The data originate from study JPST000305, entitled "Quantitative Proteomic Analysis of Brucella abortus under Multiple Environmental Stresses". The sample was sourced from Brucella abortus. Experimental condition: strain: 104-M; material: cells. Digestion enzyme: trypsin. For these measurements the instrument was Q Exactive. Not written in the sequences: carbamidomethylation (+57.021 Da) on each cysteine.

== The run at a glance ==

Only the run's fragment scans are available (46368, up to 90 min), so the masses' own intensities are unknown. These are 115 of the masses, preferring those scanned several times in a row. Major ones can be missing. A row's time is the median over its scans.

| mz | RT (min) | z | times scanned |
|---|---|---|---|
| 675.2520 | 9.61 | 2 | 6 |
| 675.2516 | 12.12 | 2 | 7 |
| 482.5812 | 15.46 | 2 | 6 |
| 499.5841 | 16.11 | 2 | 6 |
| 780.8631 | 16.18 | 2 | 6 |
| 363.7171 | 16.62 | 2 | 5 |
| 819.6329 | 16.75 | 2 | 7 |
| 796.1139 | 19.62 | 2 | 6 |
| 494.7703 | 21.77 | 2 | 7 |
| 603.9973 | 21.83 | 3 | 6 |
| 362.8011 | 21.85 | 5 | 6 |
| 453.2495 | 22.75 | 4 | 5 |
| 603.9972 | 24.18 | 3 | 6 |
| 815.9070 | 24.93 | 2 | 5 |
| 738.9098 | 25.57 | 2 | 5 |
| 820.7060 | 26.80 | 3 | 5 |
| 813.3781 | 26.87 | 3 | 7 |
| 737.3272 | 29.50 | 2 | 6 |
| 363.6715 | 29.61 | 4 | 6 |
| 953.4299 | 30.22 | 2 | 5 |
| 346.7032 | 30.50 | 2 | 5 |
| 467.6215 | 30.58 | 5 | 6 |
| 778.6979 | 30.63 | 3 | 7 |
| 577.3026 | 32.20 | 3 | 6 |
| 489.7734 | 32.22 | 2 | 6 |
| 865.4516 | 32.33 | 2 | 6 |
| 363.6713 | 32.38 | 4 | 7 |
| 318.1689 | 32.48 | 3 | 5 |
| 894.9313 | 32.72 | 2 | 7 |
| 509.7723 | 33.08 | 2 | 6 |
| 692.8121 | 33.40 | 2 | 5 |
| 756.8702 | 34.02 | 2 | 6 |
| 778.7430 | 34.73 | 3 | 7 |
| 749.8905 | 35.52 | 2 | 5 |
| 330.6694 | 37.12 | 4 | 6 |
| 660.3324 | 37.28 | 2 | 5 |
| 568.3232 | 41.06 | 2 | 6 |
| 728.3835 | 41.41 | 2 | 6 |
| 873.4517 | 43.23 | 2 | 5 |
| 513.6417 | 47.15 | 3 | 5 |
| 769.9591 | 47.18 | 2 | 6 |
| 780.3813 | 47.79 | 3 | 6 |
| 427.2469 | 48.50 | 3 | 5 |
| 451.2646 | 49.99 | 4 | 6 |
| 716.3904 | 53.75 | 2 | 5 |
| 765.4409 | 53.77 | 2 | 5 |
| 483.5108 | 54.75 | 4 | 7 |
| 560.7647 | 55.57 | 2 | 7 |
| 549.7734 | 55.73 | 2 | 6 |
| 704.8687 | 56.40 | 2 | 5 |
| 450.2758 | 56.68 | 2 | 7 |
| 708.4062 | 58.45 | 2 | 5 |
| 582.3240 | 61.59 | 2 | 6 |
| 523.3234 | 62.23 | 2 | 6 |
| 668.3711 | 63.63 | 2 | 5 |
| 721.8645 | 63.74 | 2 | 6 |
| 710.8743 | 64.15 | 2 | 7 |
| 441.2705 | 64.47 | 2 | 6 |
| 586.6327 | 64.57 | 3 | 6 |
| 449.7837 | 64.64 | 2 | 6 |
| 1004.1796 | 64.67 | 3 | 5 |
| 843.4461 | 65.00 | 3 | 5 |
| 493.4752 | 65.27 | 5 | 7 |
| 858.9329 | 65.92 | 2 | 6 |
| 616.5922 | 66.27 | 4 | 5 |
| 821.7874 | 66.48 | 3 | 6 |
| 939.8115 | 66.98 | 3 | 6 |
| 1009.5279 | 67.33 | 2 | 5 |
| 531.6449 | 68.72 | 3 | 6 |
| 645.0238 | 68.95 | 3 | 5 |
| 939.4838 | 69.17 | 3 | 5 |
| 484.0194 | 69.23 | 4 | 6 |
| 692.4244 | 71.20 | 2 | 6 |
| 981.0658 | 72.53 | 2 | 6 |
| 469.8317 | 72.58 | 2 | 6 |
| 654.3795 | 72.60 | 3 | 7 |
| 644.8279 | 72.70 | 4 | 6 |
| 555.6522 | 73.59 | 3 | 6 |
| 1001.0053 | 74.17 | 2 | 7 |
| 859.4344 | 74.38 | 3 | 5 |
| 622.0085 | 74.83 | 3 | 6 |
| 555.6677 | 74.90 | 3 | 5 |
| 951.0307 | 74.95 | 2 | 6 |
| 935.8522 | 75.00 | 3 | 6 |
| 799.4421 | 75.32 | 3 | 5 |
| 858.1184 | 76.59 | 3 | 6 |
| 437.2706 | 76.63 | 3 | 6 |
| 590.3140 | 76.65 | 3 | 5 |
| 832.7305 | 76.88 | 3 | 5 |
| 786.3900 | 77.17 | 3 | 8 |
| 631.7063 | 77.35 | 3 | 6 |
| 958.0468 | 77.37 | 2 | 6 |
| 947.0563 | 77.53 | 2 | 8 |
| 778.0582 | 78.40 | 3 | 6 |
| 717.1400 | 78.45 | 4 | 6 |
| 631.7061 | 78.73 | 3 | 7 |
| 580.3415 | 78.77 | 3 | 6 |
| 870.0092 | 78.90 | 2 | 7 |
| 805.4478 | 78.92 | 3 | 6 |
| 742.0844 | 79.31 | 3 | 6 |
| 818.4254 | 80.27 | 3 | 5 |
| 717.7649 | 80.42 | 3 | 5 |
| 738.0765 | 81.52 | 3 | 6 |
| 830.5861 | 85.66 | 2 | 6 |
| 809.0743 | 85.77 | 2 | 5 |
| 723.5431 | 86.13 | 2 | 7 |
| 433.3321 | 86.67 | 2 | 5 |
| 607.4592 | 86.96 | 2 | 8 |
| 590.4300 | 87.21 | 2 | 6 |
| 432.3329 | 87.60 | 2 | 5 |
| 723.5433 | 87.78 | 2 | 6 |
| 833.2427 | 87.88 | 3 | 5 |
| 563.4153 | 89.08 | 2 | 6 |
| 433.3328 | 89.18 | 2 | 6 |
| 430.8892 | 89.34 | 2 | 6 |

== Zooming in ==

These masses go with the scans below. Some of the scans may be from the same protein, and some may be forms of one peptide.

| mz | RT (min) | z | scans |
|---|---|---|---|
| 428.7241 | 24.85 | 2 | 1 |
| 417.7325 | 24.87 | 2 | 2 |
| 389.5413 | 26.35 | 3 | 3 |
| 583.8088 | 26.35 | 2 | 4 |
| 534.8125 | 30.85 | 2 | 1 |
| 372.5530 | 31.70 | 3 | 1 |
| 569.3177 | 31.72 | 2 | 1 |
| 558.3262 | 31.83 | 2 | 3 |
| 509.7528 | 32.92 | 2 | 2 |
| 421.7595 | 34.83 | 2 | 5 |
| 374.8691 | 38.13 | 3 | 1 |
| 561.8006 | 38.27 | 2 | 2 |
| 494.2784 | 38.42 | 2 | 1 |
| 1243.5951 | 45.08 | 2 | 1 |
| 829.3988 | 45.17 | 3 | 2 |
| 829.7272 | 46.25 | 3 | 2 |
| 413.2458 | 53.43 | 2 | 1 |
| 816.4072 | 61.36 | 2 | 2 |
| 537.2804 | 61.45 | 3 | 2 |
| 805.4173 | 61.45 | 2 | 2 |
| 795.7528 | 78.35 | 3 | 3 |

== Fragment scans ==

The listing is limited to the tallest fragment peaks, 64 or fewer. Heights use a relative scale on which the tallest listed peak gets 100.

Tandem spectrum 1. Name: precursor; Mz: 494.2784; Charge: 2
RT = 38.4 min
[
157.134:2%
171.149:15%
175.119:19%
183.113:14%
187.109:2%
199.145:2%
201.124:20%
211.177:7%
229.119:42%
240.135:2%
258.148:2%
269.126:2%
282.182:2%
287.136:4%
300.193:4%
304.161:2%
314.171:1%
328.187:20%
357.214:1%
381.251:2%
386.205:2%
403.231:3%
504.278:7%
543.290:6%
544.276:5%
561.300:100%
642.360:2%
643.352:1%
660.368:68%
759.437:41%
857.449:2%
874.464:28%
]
Matched peaks: 175.119 = y1, 304.161 = y2, 403.231 = y3, 504.278 = y4, 561.300 = y5, 660.368 = y6, 759.437 = y7, 874.464 = y8, 229.119 = b2, 328.187 = b3, 287.136 = y2-NH3, 386.205 = y3-NH3, 543.290 = y5-H2O, 544.276 = y5-NH3, 642.360 = y6-H2O, 201.124 = a2, 300.193 = a3, 171.149 = int VV-CO, 199.145 = int VV, 314.171 = int DVV, 357.214 = int VVGT
Peptide call: LDVVGTVER [99%]
Protein: Large ribosomal subunit protein uL2 (rplB, Q57CR1)

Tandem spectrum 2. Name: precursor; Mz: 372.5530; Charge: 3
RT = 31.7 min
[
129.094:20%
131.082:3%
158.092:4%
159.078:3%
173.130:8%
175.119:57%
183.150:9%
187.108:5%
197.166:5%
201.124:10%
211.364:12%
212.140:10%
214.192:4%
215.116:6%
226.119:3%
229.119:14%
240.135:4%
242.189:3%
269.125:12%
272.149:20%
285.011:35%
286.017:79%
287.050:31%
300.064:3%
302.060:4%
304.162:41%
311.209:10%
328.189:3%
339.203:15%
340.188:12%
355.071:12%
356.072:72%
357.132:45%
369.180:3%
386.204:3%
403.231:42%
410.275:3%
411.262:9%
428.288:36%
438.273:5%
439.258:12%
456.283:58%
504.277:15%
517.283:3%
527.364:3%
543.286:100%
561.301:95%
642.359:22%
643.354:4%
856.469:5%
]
Against scan 1, this peptide measures about 128.09 Da heavier. Recurring here: that scan's y1, y2, y3, y4 and y5. Moved by the same mass: that scan's b3 to 456.283 (b4 here).
Matched peaks: 175.119 = y1, 304.162 = y2, 403.231 = y3, 504.277 = y4, 561.301 = y5, 242.189 = b2, 456.283 = b4, 158.092 = y1-NH3, 386.204 = y3-NH3, 543.286 = y5-H2O, 272.149 = y5-H2O²⁺, 642.359 = y6-H2O, 339.203 = b3-H2O, 340.188 = b3-NH3, 438.273 = b4-H2O, 439.258 = b4-NH3, 214.192 = a2, 428.288 = a4, 131.082 = int GT-CO, 159.078 = int GT, 173.130 = int TV-CO, 201.124 = int TV, 229.119 = int LD, 328.189 = int LDV
Peptide call: KLDVVGTVER [99%]
Protein: Large ribosomal subunit protein uL2 (rplB, Q57CR1)

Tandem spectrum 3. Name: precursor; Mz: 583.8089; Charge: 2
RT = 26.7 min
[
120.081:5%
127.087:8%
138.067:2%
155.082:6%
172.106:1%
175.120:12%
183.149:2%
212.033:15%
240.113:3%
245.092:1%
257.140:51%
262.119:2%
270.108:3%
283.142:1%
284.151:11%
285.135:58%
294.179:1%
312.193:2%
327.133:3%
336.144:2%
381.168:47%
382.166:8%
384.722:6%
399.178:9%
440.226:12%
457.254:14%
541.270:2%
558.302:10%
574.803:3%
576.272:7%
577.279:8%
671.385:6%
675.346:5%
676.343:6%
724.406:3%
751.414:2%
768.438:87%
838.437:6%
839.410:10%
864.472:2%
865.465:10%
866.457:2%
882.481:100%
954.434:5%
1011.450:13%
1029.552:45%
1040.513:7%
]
Matched peaks: 175.120 = y1, 457.254 = y4, 558.302 = y5, 671.385 = y6, 768.438 = y7, 384.722 = y7²⁺, 882.481 = y8, 1029.552 = y9, 285.135 = b2, 399.178 = b3, 440.226 = y4-NH3, 541.270 = y5-NH3, 751.414 = y7-NH3, 864.472 = y8-H2O, 381.168 = b3-H2O, 257.140 = a2, 574.803 = p-H2O²⁺, 127.087 = int PG-CO, 155.082 = int PG, 262.119 = int FN, 283.142 = int PGQ, 294.179 = int PIT-H2O, 312.193 = int PIT, 120.081 = Imm-F
Peptide call: HFNPITPGQR [99%]
Protein: Large ribosomal subunit protein uL2 (rplB, Q57CR1)

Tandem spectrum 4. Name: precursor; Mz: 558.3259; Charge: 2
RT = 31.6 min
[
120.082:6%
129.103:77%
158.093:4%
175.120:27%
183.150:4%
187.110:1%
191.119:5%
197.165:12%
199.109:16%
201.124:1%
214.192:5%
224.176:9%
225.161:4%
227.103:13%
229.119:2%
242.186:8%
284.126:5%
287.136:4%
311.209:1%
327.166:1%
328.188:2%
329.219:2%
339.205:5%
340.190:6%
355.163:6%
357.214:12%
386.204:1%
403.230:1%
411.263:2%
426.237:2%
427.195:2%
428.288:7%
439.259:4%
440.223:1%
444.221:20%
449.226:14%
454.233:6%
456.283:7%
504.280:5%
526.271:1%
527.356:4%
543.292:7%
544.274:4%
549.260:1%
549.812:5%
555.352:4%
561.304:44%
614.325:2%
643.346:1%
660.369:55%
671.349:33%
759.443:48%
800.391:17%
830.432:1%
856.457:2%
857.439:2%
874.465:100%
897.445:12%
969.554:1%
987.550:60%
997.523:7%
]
The same neutral mass as scan 2, at another charge and at about the same time. The peaks in common include scan 2's b2, b4, y1, y3, y4 and y5.
Matched peaks: 175.120 = y1, 403.230 = y3, 504.280 = y4, 561.304 = y5, 660.369 = y6, 759.443 = y7, 874.465 = y8, 987.550 = y9, 242.186 = b2, 357.214 = b3, 456.283 = b4, 555.352 = b5, 158.093 = y1-NH3, 287.136 = y2-NH3, 386.204 = y3-NH3, 543.292 = y5-H2O, 544.274 = y5-NH3, 643.346 = y6-NH3, 856.457 = y8-H2O, 857.439 = y8-NH3, 224.176 = b2-H2O, 225.161 = b2-NH3, 339.205 = b3-H2O, 340.190 = b3-NH3, 439.259 = b4-NH3, 214.192 = a2, 329.219 = a3, 428.288 = a4, 527.356 = a5, 549.812 = p-NH3²⁺, 201.124 = int TV, 229.119 = int LD, 328.188 = int LDV
Peptide call: KLDVVGTVER [99%]
Protein: Large ribosomal subunit protein uL2 (rplB, Q57CR1)
Likely interfering peptide: FAPEGAVPGDR (2+), giving 444.221 = y4, 614.325 = y6, 671.349 = y7, 800.391 = y8, 897.445 = y9

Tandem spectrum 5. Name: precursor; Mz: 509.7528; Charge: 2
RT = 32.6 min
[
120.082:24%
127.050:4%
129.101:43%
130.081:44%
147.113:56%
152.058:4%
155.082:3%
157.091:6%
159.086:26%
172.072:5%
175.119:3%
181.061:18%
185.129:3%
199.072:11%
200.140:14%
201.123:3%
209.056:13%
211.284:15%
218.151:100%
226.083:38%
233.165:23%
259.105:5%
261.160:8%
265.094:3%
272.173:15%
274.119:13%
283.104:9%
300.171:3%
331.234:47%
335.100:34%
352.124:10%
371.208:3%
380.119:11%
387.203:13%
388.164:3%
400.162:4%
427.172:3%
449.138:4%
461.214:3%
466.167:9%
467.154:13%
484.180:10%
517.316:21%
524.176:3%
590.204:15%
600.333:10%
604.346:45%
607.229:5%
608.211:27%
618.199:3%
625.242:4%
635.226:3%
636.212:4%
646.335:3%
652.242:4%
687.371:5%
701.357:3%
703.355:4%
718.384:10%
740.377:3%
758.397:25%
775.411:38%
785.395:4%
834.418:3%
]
Matched peaks: 147.113 = y1, 218.151 = y2, 331.234 = y3, 517.316 = y4, 604.346 = y5, 718.384 = y6, 775.411 = y7, 200.140 = y2-H2O, 201.123 = y2-NH3, 701.357 = y6-NH3, 226.083 = b2-H2O, 283.104 = b3-H2O, 484.180 = b5-H2O, 172.072 = int NG, 185.129 = int LA, 259.105 = int GNS, 274.119 = int SW, 300.171 = int WL, 371.208 = int WLA, 387.203 = int SWL, 388.164 = int NSW
Peptide call: ENGNSWLAK [99%]
Protein: Outer membrane protein assembly factor BamD (comL, Q57C87)

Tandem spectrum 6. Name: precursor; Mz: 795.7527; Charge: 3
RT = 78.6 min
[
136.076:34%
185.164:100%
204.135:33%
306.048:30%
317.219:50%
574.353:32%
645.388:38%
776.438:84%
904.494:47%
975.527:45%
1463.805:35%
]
Matched peaks: 204.135 = y2, 317.219 = y3, 574.353 = y6, 645.388 = y7, 776.438 = y8, 904.494 = y9, 975.527 = y10, 185.164 = a2, 136.076 = Imm-Y
Peptide call: LVEAYYALGLTSEAQMAASVLGK [90%]
Protein: Outer membrane protein assembly factor BamD (comL, Q57C87)

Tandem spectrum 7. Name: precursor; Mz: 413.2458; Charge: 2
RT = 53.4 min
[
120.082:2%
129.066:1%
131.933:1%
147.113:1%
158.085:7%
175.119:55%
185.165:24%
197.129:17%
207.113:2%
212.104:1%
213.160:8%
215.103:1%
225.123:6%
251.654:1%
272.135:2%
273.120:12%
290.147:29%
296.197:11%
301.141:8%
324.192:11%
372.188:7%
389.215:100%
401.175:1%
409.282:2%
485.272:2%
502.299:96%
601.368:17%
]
Matched peaks: 175.119 = y1, 290.147 = y2, 389.215 = y3, 502.299 = y4, 251.654 = y4²⁺, 601.368 = y5, 225.123 = b2, 324.192 = b3, 272.135 = y2-H2O, 273.120 = y2-NH3, 372.188 = y3-NH3, 485.272 = y4-NH3, 207.113 = b2-H2O, 197.129 = a2, 296.197 = a3, 185.165 = int LV-CO, 213.160 = int LV, 215.103 = int VD
Peptide call: (pyro)-QLVIVDR [99%]
Protein: Large ribosomal subunit protein uL2 (rplB, Q57CR1)

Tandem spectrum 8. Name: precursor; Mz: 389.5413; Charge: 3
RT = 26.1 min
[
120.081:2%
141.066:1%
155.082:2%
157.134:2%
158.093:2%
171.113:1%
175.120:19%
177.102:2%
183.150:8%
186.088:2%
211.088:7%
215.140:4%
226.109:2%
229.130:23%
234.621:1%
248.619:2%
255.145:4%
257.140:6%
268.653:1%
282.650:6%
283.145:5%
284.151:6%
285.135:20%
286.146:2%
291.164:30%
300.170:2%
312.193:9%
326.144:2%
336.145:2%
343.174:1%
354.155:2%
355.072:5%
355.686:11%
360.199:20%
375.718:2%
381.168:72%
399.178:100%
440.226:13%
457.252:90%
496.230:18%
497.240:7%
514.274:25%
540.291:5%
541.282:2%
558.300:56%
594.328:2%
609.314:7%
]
The same neutral mass as scan 3, in a different charge state. The peaks in common include scan 3's b2, b3, y1, y4 and y5.
Matched peaks: 175.120 = y1, 360.199 = y3, 457.252 = y4, 229.130 = y4²⁺, 558.300 = y5, 285.135 = b2, 399.178 = b3, 496.230 = b4, 248.619 = b4²⁺, 609.314 = b5, 355.686 = b6²⁺, 158.093 = y1-NH3, 343.174 = y3-NH3, 440.226 = y4-NH3, 540.291 = y5-H2O, 375.718 = y7-H2O²⁺, 381.168 = b3-H2O, 257.140 = a2, 155.082 = int PG, 186.088 = int GQ, 215.140 = int IT, 312.193 = int PIT, 594.328 = int PITPGQ, 120.081 = Imm-F
Peptide call: HFNPITPGQR [99%]
Protein: Large ribosomal subunit protein uL2 (rplB, Q57CR1)

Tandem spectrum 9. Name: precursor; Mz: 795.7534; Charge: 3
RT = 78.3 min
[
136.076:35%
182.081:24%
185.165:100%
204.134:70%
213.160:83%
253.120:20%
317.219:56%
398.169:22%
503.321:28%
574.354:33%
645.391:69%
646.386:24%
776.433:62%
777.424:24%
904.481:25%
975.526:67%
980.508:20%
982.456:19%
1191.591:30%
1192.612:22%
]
Same precursor as scan 6 and at about the same time. Shared peaks include that scan's y2, y3, y6, y7, y8, y9 and y10.
Matched peaks: 204.134 = y2, 317.219 = y3, 503.321 = y5, 574.354 = y6, 645.391 = y7, 776.433 = y8, 904.481 = y9, 975.526 = y10, 1191.591 = y12, 213.160 = b2, 980.508 = b9, 185.165 = a2, 398.169 = int AYY, 136.076 = Imm-Y
Peptide call: LVEAYYALGLTSEAQMAASVLGK [99%]
Protein: Outer membrane protein assembly factor BamD (comL, Q57C87)

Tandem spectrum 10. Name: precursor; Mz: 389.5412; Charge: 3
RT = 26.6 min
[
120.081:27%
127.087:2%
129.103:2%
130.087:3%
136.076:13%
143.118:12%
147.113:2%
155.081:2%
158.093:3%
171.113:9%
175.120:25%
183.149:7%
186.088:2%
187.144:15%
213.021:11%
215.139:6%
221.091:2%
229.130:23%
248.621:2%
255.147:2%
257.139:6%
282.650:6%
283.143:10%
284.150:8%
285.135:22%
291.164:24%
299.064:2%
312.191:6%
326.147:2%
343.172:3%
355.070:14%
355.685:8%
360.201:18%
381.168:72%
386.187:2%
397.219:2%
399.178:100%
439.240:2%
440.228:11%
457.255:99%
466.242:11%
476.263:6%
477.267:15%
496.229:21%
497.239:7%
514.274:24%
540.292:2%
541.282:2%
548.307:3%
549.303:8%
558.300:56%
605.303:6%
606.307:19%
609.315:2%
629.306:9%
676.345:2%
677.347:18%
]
Same precursor as scan 8 and at about the same time. The peaks in common include scan 8's b4²⁺, b5, b6²⁺, y1, y3, y4, y4²⁺ and y5.
Matched peaks: 175.120 = y1, 360.201 = y3, 457.255 = y4, 229.130 = y4²⁺, 558.300 = y5, 285.135 = b2, 399.178 = b3, 496.229 = b4, 248.621 = b4²⁺, 609.315 = b5, 355.685 = b6²⁺, 158.093 = y1-NH3, 343.172 = y3-NH3, 439.240 = y4-H2O, 440.228 = y4-NH3, 540.292 = y5-H2O, 381.168 = b3-H2O, 257.139 = a2, 127.087 = int PG-CO, 155.081 = int PG, 186.088 = int GQ, 187.144 = int IT-CO, 215.139 = int IT, 283.143 = int PGQ, 312.191 = int PIT, 120.081 = Imm-F
Peptide call: HFNPITPGQR [99%]
Protein: Large ribosomal subunit protein uL2 (rplB, Q57CR1)

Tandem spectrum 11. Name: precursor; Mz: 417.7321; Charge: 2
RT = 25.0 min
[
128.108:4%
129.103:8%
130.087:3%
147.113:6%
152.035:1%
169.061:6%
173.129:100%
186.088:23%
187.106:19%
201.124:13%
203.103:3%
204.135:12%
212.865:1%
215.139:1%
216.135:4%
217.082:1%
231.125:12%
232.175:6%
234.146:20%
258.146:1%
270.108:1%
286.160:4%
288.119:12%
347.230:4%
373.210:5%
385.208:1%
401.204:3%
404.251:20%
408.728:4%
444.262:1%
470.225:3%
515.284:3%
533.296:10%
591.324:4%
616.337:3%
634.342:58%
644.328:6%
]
Matched peaks: 147.113 = y1, 234.146 = y2, 347.230 = y3, 404.251 = y4, 533.296 = y5, 634.342 = y6, 201.124 = b2, 129.103 = y1-H2O, 130.087 = y1-NH3, 216.135 = y2-H2O, 515.284 = y5-H2O, 258.146 = y5-H2O²⁺, 616.337 = y6-H2O, 470.225 = b5-H2O, 173.129 = a2, 408.728 = p-H2O²⁺, 215.139 = int LT, 270.108 = int TEG-H2O, 288.119 = int TEG, 401.204 = int LTEG
Peptide call: SLTEGLSK [99%]
Protein: Large ribosomal subunit protein uL2 (rplB, Q57CR1)

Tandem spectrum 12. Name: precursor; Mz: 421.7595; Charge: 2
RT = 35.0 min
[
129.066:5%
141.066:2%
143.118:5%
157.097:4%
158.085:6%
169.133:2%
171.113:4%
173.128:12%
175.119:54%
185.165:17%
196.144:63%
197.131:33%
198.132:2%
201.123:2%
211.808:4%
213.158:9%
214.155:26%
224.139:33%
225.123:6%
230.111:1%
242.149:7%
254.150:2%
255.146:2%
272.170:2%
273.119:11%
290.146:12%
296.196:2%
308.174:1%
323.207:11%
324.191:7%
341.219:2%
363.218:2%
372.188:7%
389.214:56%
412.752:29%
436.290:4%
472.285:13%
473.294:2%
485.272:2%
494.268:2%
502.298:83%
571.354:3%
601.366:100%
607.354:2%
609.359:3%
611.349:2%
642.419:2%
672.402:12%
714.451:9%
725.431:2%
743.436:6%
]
Against scan 7, this peptide measures about 17.03 Da heavier. Recurring here: scan 7's y1, y2, y3, y4 and y5. Moved by the same mass: scan 7's b2 to 242.149, b3 to 341.219.
Matched peaks: 175.119 = y1, 290.146 = y2, 389.214 = y3, 502.298 = y4, 601.366 = y5, 714.451 = y6, 242.149 = b2, 341.219 = b3, 273.119 = y2-NH3, 372.188 = y3-NH3, 485.272 = y4-NH3, 224.139 = b2-H2O, 225.123 = b2-NH3, 323.207 = b3-H2O, 324.191 = b3-NH3, 436.290 = b4-H2O, 214.155 = a2, 412.752 = p-H2O²⁺, 185.165 = int LV-CO, 213.158 = int LV
Peptide call: QLVIVDR [99%]
Protein: Large ribosomal subunit protein uL2 (rplB, Q57CR1)
Likely interfering peptide: VATVSLPR (2+), giving 171.113 = b2, 272.170 = y2, 472.285 = y4, 571.354 = y5, 672.402 = y6, 743.436 = y7

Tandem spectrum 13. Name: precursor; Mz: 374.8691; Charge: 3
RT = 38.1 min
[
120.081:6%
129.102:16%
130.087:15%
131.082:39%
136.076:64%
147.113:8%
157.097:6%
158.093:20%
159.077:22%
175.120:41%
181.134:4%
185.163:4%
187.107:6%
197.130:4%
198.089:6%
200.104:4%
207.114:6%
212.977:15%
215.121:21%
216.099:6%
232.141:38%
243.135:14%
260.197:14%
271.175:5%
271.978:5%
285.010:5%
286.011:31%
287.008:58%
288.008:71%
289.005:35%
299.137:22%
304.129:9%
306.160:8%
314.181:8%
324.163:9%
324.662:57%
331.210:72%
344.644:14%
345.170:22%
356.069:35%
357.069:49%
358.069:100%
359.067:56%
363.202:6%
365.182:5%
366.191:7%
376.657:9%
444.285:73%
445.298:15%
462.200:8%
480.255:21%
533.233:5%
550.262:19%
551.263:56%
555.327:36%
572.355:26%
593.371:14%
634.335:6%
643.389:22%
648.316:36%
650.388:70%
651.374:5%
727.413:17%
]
Matched peaks: 175.120 = y1, 232.141 = y2, 331.210 = y3, 572.355 = y5, 643.389 = y6, 159.077 = b2, 216.099 = b3, 158.093 = y1-NH3, 314.181 = y3-NH3, 555.327 = y5-NH3, 198.089 = b3-H2O, 299.137 = b4-H2O, 462.200 = b5-H2O, 533.233 = b6-H2O, 131.082 = a2, 136.076 = Imm-Y
Peptide call: SAGTYAQLVGR [99%]
Protein: Large ribosomal subunit protein uL2 (rplB, Q57CR1)

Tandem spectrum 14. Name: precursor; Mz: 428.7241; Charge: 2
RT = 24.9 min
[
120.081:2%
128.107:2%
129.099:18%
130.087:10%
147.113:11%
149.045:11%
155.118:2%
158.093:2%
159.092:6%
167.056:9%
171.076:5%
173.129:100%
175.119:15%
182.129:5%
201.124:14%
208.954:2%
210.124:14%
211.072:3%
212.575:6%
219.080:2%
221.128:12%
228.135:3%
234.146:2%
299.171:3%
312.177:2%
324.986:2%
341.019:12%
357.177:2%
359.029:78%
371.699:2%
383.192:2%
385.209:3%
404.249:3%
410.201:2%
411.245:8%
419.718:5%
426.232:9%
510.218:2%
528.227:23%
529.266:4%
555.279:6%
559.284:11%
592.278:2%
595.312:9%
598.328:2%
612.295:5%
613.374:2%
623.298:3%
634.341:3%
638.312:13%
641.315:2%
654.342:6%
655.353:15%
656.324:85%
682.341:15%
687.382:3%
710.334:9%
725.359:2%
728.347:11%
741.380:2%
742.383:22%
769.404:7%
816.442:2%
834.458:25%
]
Relative to scan 11, the neutral mass is about 21.98 Da heavier. The peaks in common include scan 11's b2, y1, y2 and y4. Shifted by that mass: that scan's y5 to 555.279, y6 to 656.324.
Matched peaks: 147.113 = y1, 234.146 = y2, 404.249 = y4, 555.279 = y5, 656.324 = y6, 769.404 = y7, 385.209 = y7²⁺, 201.124 = b2, 510.218 = b5, 623.298 = b6, 710.334 = b7, 130.087 = y1-NH3, 638.312 = y6-H2O, 173.129 = a2, 595.312 = a6, 682.341 = a7, 419.718 = p-H2O²⁺
Peptide call: SLTEGLSK with a sodium ion in place of a proton (+21.982 Da) (unlocalised) [90%]
Protein: Large ribosomal subunit protein uL2 (rplB, Q57CR1)

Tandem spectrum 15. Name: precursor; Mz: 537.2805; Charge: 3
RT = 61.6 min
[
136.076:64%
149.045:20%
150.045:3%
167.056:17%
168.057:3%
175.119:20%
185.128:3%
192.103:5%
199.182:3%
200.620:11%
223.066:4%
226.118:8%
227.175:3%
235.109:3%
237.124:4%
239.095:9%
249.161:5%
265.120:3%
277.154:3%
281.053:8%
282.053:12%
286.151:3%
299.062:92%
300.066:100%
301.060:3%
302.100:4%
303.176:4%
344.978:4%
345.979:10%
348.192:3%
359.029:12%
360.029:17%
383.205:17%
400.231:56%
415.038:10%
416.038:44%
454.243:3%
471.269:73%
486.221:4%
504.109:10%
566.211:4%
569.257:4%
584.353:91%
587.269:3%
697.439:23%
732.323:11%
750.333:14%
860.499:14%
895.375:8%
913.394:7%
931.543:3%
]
Matched peaks: 175.119 = y1, 303.176 = y2, 400.231 = y3, 200.620 = y3²⁺, 471.269 = y4, 584.353 = y5, 697.439 = y6, 860.499 = y7, 931.543 = y8, 265.120 = b2, 566.211 = b5, 750.333 = b7, 913.394 = b8, 286.151 = y2-NH3, 383.205 = y3-NH3, 454.243 = y4-NH3, 732.323 = b7-H2O, 237.124 = a2, 185.128 = int LA, 199.182 = int IL-CO, 226.118 = int PQ, 227.175 = int IL, 235.109 = int AY, 249.161 = int YI-CO, 277.154 = int YI, 302.100 = int DGE, 348.192 = int LAY, 136.076 = Imm-Y
Peptide call: YTDGELAYILAPQR [99%]
Protein: Large ribosomal subunit protein uL2 (rplB, Q57CR1)

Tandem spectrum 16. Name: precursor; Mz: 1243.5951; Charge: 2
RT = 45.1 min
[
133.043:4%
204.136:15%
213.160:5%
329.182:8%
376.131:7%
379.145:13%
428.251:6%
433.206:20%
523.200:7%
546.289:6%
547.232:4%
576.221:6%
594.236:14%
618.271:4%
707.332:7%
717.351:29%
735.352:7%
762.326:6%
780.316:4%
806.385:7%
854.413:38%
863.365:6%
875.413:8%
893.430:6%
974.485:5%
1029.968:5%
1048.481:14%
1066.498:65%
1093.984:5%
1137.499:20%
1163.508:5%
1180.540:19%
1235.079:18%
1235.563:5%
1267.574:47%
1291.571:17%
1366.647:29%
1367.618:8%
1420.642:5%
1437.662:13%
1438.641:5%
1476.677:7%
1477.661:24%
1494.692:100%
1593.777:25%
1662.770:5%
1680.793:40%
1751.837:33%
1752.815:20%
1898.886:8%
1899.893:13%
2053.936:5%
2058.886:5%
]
Matched peaks: 204.136 = y2, 433.206 = y4, 546.289 = y5, 717.351 = y7, 854.413 = y8, 1066.498 = y10, 1180.540 = y11, 1267.574 = y12, 1366.647 = y13, 1437.662 = y14, 1494.692 = y15, 1593.777 = y16, 1680.793 = y17, 1751.837 = y18, 1898.886 = y19, 1029.968 = y20²⁺, 1093.984 = y22²⁺, 1137.499 = y23²⁺, 213.160 = b2, 428.251 = b5, 735.352 = b7, 806.385 = b8, 893.430 = b9, 2053.936 = b21, 1048.481 = y10-H2O, 1163.508 = y11-NH3, 1420.642 = y14-NH3, 1476.677 = y15-H2O, 1477.661 = y15-NH3, 1662.770 = y17-H2O, 875.413 = b9-H2O, 974.485 = b10-H2O, 1752.815 = b18-NH3, 1235.079 = p-NH3²⁺, 376.131 = int SGAC, 379.145 = int ACF, 133.043 = Imm-C(cam), 1899.893 = y19 isotope
Peptide call: LVSGACFASVGAVSNPDHGNINDGK [99%]
Protein: Large ribosomal subunit protein uL2 (rplB, Q57CR1)

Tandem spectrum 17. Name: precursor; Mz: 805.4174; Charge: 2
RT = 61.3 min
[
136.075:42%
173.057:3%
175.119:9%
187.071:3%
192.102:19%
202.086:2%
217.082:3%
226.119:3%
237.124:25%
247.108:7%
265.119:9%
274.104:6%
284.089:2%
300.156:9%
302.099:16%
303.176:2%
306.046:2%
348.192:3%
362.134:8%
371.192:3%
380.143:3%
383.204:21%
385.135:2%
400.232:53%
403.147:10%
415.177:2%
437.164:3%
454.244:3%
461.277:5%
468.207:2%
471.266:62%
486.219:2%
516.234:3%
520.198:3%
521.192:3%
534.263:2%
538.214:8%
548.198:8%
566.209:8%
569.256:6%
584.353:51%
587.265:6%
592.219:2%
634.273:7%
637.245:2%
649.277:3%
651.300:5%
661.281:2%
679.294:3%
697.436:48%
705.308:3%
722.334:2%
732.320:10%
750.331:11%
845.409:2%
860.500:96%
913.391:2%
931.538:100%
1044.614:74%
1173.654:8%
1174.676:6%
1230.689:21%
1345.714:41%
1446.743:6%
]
Same neutral mass as scan 15, at another charge and at about the same time. Shared peaks include scan 15's y1, y2, y3, y4, y5, y6, y7 and y8.
Matched peaks: 175.119 = y1, 303.176 = y2, 400.232 = y3, 471.266 = y4, 584.353 = y5, 697.436 = y6, 860.500 = y7, 931.538 = y8, 1044.614 = y9, 1173.654 = y10, 1230.689 = y11, 1345.714 = y12, 1446.743 = y13, 265.119 = b2, 380.143 = b3, 437.164 = b4, 566.209 = b5, 679.294 = b6, 750.331 = b7, 913.391 = b8, 383.204 = y3-NH3, 454.244 = y4-NH3, 247.108 = b2-H2O, 362.134 = b3-H2O, 548.198 = b5-H2O, 661.281 = b6-H2O, 732.320 = b7-H2O, 237.124 = a2, 538.214 = a5, 651.300 = a6, 722.334 = a7, 173.057 = int DG, 187.071 = int GE, 217.082 = int TD, 226.119 = int PQ, 274.104 = int TDG, 284.089 = int DGE-H2O, 300.156 = int GEL, 302.099 = int DGE, 348.192 = int LAY, 371.192 = int GELA, 403.147 = int TDGE, 461.277 = int LAYI, 136.075 = Imm-Y
Peptide call: YTDGELAYILAPQR [99%]
Protein: Large ribosomal subunit protein uL2 (rplB, Q57CR1)

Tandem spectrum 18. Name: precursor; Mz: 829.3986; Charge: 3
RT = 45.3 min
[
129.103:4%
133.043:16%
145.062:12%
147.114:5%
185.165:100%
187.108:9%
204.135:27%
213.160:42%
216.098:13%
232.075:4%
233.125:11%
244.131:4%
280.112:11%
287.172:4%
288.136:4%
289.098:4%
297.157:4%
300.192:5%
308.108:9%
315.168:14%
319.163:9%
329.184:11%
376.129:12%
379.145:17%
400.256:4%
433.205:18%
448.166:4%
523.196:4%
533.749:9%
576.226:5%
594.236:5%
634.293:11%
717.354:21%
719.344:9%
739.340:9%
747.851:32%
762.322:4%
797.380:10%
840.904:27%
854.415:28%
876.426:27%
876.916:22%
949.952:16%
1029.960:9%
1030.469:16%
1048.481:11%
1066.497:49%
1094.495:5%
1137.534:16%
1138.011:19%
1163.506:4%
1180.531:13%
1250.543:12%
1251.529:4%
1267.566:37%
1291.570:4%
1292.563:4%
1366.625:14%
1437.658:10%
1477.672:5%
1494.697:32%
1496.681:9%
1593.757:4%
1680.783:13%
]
Same neutral mass as scan 16, in a different charge state and at about the same time. The peaks in common include scan 16's y11, y12, y13, y14, y15, y16, y17 and y20²⁺.
Matched peaks: 147.114 = y1, 204.135 = y2, 319.163 = y3, 433.205 = y4, 717.354 = y7, 854.415 = y8, 1066.497 = y10, 533.749 = y10²⁺, 1180.531 = y11, 1267.566 = y12, 634.293 = y12²⁺, 1366.625 = y13, 1437.658 = y14, 719.344 = y14²⁺, 1494.697 = y15, 747.851 = y15²⁺, 1593.757 = y16, 797.380 = y16²⁺, 1680.783 = y17, 840.904 = y17²⁺, 876.426 = y18²⁺, 949.952 = y19²⁺, 1029.960 = y20²⁺, 1137.534 = y23²⁺, 213.160 = b2, 300.192 = b3, 129.103 = y1-H2O, 187.108 = y2-NH3, 1048.481 = y10-H2O, 1163.506 = y11-NH3, 1250.543 = y12-NH3, 1477.672 = y15-NH3, 739.340 = y15-NH3²⁺, 876.916 = b18-NH3²⁺, 185.165 = a2, 145.062 = int SG, 216.098 = int SGA, 232.075 = int AC, 244.131 = int VSG, 280.112 = int CF-CO, 289.098 = int GAC, 308.108 = int CF, 315.168 = int VSGA, 376.129 = int SGAC, 379.145 = int ACF, 133.043 = Imm-C(cam), 1030.469 = y20²⁺ isotope
Peptide call: LVSGACFASVGAVSNPDHGNINDGK [99%]
Protein: Large ribosomal subunit protein uL2 (rplB, Q57CR1)

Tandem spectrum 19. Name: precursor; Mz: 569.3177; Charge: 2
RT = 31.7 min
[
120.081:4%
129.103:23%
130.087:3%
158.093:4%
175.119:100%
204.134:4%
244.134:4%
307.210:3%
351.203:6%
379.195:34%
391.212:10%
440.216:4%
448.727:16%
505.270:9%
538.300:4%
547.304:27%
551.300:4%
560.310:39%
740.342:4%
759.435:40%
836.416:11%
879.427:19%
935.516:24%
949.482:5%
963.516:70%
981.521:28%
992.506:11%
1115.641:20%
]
Matched peaks: 175.119 = y1, 759.435 = y7, 448.727 = y8²⁺, 505.270 = y9²⁺, 379.195 = b3, 963.516 = b9, 158.093 = y1-NH3, 879.427 = y8-NH3, 440.216 = y8-NH3²⁺, 992.506 = y9-NH3, 351.203 = a3, 935.516 = a9, 560.310 = p-H2O²⁺
Peptide call: KLDVVGTVER and a sodium ion in place of a proton (+21.982 Da), position not fixed by the fragments [35%]
Protein: Large ribosomal subunit protein uL2 (rplB, Q57CR1), if the peptide is right

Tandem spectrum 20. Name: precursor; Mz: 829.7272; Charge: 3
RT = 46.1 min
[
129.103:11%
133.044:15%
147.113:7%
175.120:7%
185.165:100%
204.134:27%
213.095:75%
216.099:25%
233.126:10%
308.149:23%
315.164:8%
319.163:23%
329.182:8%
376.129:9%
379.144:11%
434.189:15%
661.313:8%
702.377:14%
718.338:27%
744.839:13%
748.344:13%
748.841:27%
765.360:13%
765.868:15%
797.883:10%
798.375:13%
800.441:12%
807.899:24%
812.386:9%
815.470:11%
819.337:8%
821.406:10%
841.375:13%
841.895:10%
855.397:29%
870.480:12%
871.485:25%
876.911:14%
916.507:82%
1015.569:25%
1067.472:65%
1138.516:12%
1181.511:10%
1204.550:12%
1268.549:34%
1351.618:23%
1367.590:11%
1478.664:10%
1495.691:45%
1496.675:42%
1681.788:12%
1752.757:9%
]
Compared with scan 16, this peptide measures about 0.98 Da heavier. Shared peaks include that scan's y2. Shifted by that mass: that scan's y4 to 434.189, y7 to 718.338, y8 to 855.397, y10 to 1067.472, y11 to 1181.511.
Matched peaks: 147.113 = y1, 204.134 = y2, 319.163 = y3, 434.189 = y4, 661.313 = y6, 718.338 = y7, 855.397 = y8, 1067.472 = y10, 1181.511 = y11, 1268.549 = y12, 1495.691 = y15, 748.344 = y15²⁺, 797.883 = y16²⁺, 1681.788 = y17, 876.911 = y18²⁺, 129.103 = y1-H2O, 1478.664 = y15-NH3, 185.165 = a2, 216.099 = int SGA, 315.164 = int VSGA, 376.129 = int SGAC, 379.144 = int ACF, 133.044 = Imm-C(cam)
Peptide call: LVSGACFASVGAVSNPDHGNIN(deam)DGK [95%]
Protein: Large ribosomal subunit protein uL2 (rplB, Q57CR1)

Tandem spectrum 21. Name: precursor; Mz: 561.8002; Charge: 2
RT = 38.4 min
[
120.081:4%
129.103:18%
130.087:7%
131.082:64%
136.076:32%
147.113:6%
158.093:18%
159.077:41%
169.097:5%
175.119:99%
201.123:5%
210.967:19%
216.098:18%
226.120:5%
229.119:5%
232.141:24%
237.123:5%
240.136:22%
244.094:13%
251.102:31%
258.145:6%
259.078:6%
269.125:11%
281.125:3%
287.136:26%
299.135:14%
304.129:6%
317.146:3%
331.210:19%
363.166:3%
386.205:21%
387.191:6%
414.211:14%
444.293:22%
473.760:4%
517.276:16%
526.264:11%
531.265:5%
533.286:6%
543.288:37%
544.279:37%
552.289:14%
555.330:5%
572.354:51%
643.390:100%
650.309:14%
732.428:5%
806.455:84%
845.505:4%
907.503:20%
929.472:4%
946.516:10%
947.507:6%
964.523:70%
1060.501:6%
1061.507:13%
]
The same neutral mass as scan 13, in a different charge state and at about the same time. The peaks in common include scan 13's b2, b3, y1, y2, y3, y5 and y6.
Matched peaks: 175.119 = y1, 232.141 = y2, 331.210 = y3, 444.293 = y4, 572.354 = y5, 643.390 = y6, 806.455 = y7, 907.503 = y8, 964.523 = y9, 159.077 = b2, 216.098 = b3, 317.146 = b4, 158.093 = y1-NH3, 555.330 = y5-NH3, 946.516 = y9-H2O, 473.760 = y9-H2O²⁺, 299.135 = b4-H2O, 131.082 = a2, 363.166 = int YAQ, 136.076 = Imm-Y
Peptide call: SAGTYAQLVGR [99%]
Protein: Large ribosomal subunit protein uL2 (rplB, Q57CR1)

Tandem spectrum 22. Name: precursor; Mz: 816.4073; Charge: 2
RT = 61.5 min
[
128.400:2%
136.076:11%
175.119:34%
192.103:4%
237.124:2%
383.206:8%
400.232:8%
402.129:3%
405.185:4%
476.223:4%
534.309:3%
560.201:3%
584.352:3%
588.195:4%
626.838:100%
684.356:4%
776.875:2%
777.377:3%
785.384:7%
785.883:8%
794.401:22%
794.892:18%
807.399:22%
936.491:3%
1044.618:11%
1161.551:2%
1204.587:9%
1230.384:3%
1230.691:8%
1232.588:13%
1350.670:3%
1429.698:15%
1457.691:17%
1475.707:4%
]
Relative to scan 17, the neutral mass is about 21.98 Da heavier. Shared peaks include that scan's y1, y3, y5, y9 and y11. Moved by the same mass: that scan's b3 to 402.129, b5 to 588.195.
Matched peaks: 175.119 = y1, 400.232 = y3, 584.352 = y5, 1044.618 = y9, 1230.691 = y11, 684.356 = y12²⁺, 402.129 = b3, 588.195 = b5, 1161.551 = b10, 1232.588 = b11, 1457.691 = b13, 383.206 = y3-NH3, 1350.670 = y12-NH3, 237.124 = a2, 560.201 = a5, 1204.587 = a11, 1429.698 = a13, 807.399 = p-H2O²⁺, 136.076 = Imm-Y
Peptide call: YTDGELAYILAPQR, carrying a sodium ion in place of a proton (+21.982 Da) at an undetermined site [90%]
Protein: Large ribosomal subunit protein uL2 (rplB, Q57CR1)

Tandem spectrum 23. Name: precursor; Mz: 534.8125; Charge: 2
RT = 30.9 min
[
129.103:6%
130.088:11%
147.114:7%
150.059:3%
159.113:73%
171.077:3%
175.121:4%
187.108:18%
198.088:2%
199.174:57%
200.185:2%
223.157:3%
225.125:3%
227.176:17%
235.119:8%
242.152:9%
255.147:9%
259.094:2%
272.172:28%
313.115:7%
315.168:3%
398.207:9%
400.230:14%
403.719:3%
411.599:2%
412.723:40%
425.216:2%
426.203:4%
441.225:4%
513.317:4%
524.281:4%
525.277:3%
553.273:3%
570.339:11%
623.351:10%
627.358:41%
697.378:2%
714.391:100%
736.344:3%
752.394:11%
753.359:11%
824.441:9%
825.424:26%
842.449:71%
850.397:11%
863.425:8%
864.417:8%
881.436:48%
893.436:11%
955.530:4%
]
Matched peaks: 175.121 = y1, 272.172 = y2, 400.230 = y3, 513.317 = y4, 570.339 = y5, 627.358 = y6, 714.391 = y7, 842.449 = y8, 955.530 = y9, 227.176 = b2, 255.147 = y2-NH3, 824.441 = y8-H2O, 825.424 = y8-NH3, 412.723 = y8-H2O²⁺, 242.152 = int LQ, 315.168 = int SGGL
Peptide call: LLQSGGLQPR [99%]
Protein: Outer membrane protein assembly factor BamD (comL, Q57C87)

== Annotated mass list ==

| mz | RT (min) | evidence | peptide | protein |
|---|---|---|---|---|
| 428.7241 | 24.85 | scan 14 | SLTEGLSK + a sodium ion in place of a proton (+21.982 Da) (site open) | rplB |
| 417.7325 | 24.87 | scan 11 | SLTEGLSK | rplB |
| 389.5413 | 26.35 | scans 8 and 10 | HFNPITPGQR | rplB |
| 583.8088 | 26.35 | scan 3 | HFNPITPGQR | rplB |
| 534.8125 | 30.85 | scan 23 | LLQSGGLQPR | comL |
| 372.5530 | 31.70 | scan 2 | KLDVVGTVER | rplB |
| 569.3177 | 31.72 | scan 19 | KLDVVGTVER with a sodium ion in place of a proton (+21.982 Da); the site is not settled (only a guess) | rplB, if the peptide is right |
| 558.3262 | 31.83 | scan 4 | KLDVVGTVER | rplB |
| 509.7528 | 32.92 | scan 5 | ENGNSWLAK | comL |
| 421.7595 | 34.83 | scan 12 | QLVIVDR | rplB |
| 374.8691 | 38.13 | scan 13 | SAGTYAQLVGR | rplB |
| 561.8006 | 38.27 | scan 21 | SAGTYAQLVGR | rplB |
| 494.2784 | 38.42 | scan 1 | LDVVGTVER | rplB |
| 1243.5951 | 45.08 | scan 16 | LVSGACFASVGAVSNPDHGNINDGK | rplB |
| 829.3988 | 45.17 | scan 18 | LVSGACFASVGAVSNPDHGNINDGK | rplB |
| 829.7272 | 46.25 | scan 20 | LVSGACFASVGAVSNPDHGNIN(deam)DGK | rplB |
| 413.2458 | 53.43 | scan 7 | (pyro)-QLVIVDR | rplB |
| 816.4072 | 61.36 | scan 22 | YTDGELAYILAPQR, carrying a sodium ion in place of a proton (+21.982 Da) at an undetermined site | rplB |
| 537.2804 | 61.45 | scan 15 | YTDGELAYILAPQR | rplB |
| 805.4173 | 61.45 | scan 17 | YTDGELAYILAPQR | rplB |
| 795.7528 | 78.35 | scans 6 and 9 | LVEAYYALGLTSEAQMAASVLGK | comL |

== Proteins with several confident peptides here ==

- Scans 1, 2, 3, 4, 7, 8, 10, 11, 12, 13, 14, 15, 16, 17, 18, 20, 21 and 22: 8 peptides of Large ribosomal subunit protein uL2 (rplB, Q57CR1). These scans cover residues 5-21, 32-39, 71-80, 96-109, 157-167 and 183-207 of its 277 residues. Scan 19 may belong here too.
- Scans 5, 6, 9 and 23: 3 peptides of Outer membrane protein assembly factor BamD (comL, Q57C87). These scans cover residues 223-245 and 259-277 of its 287 residues.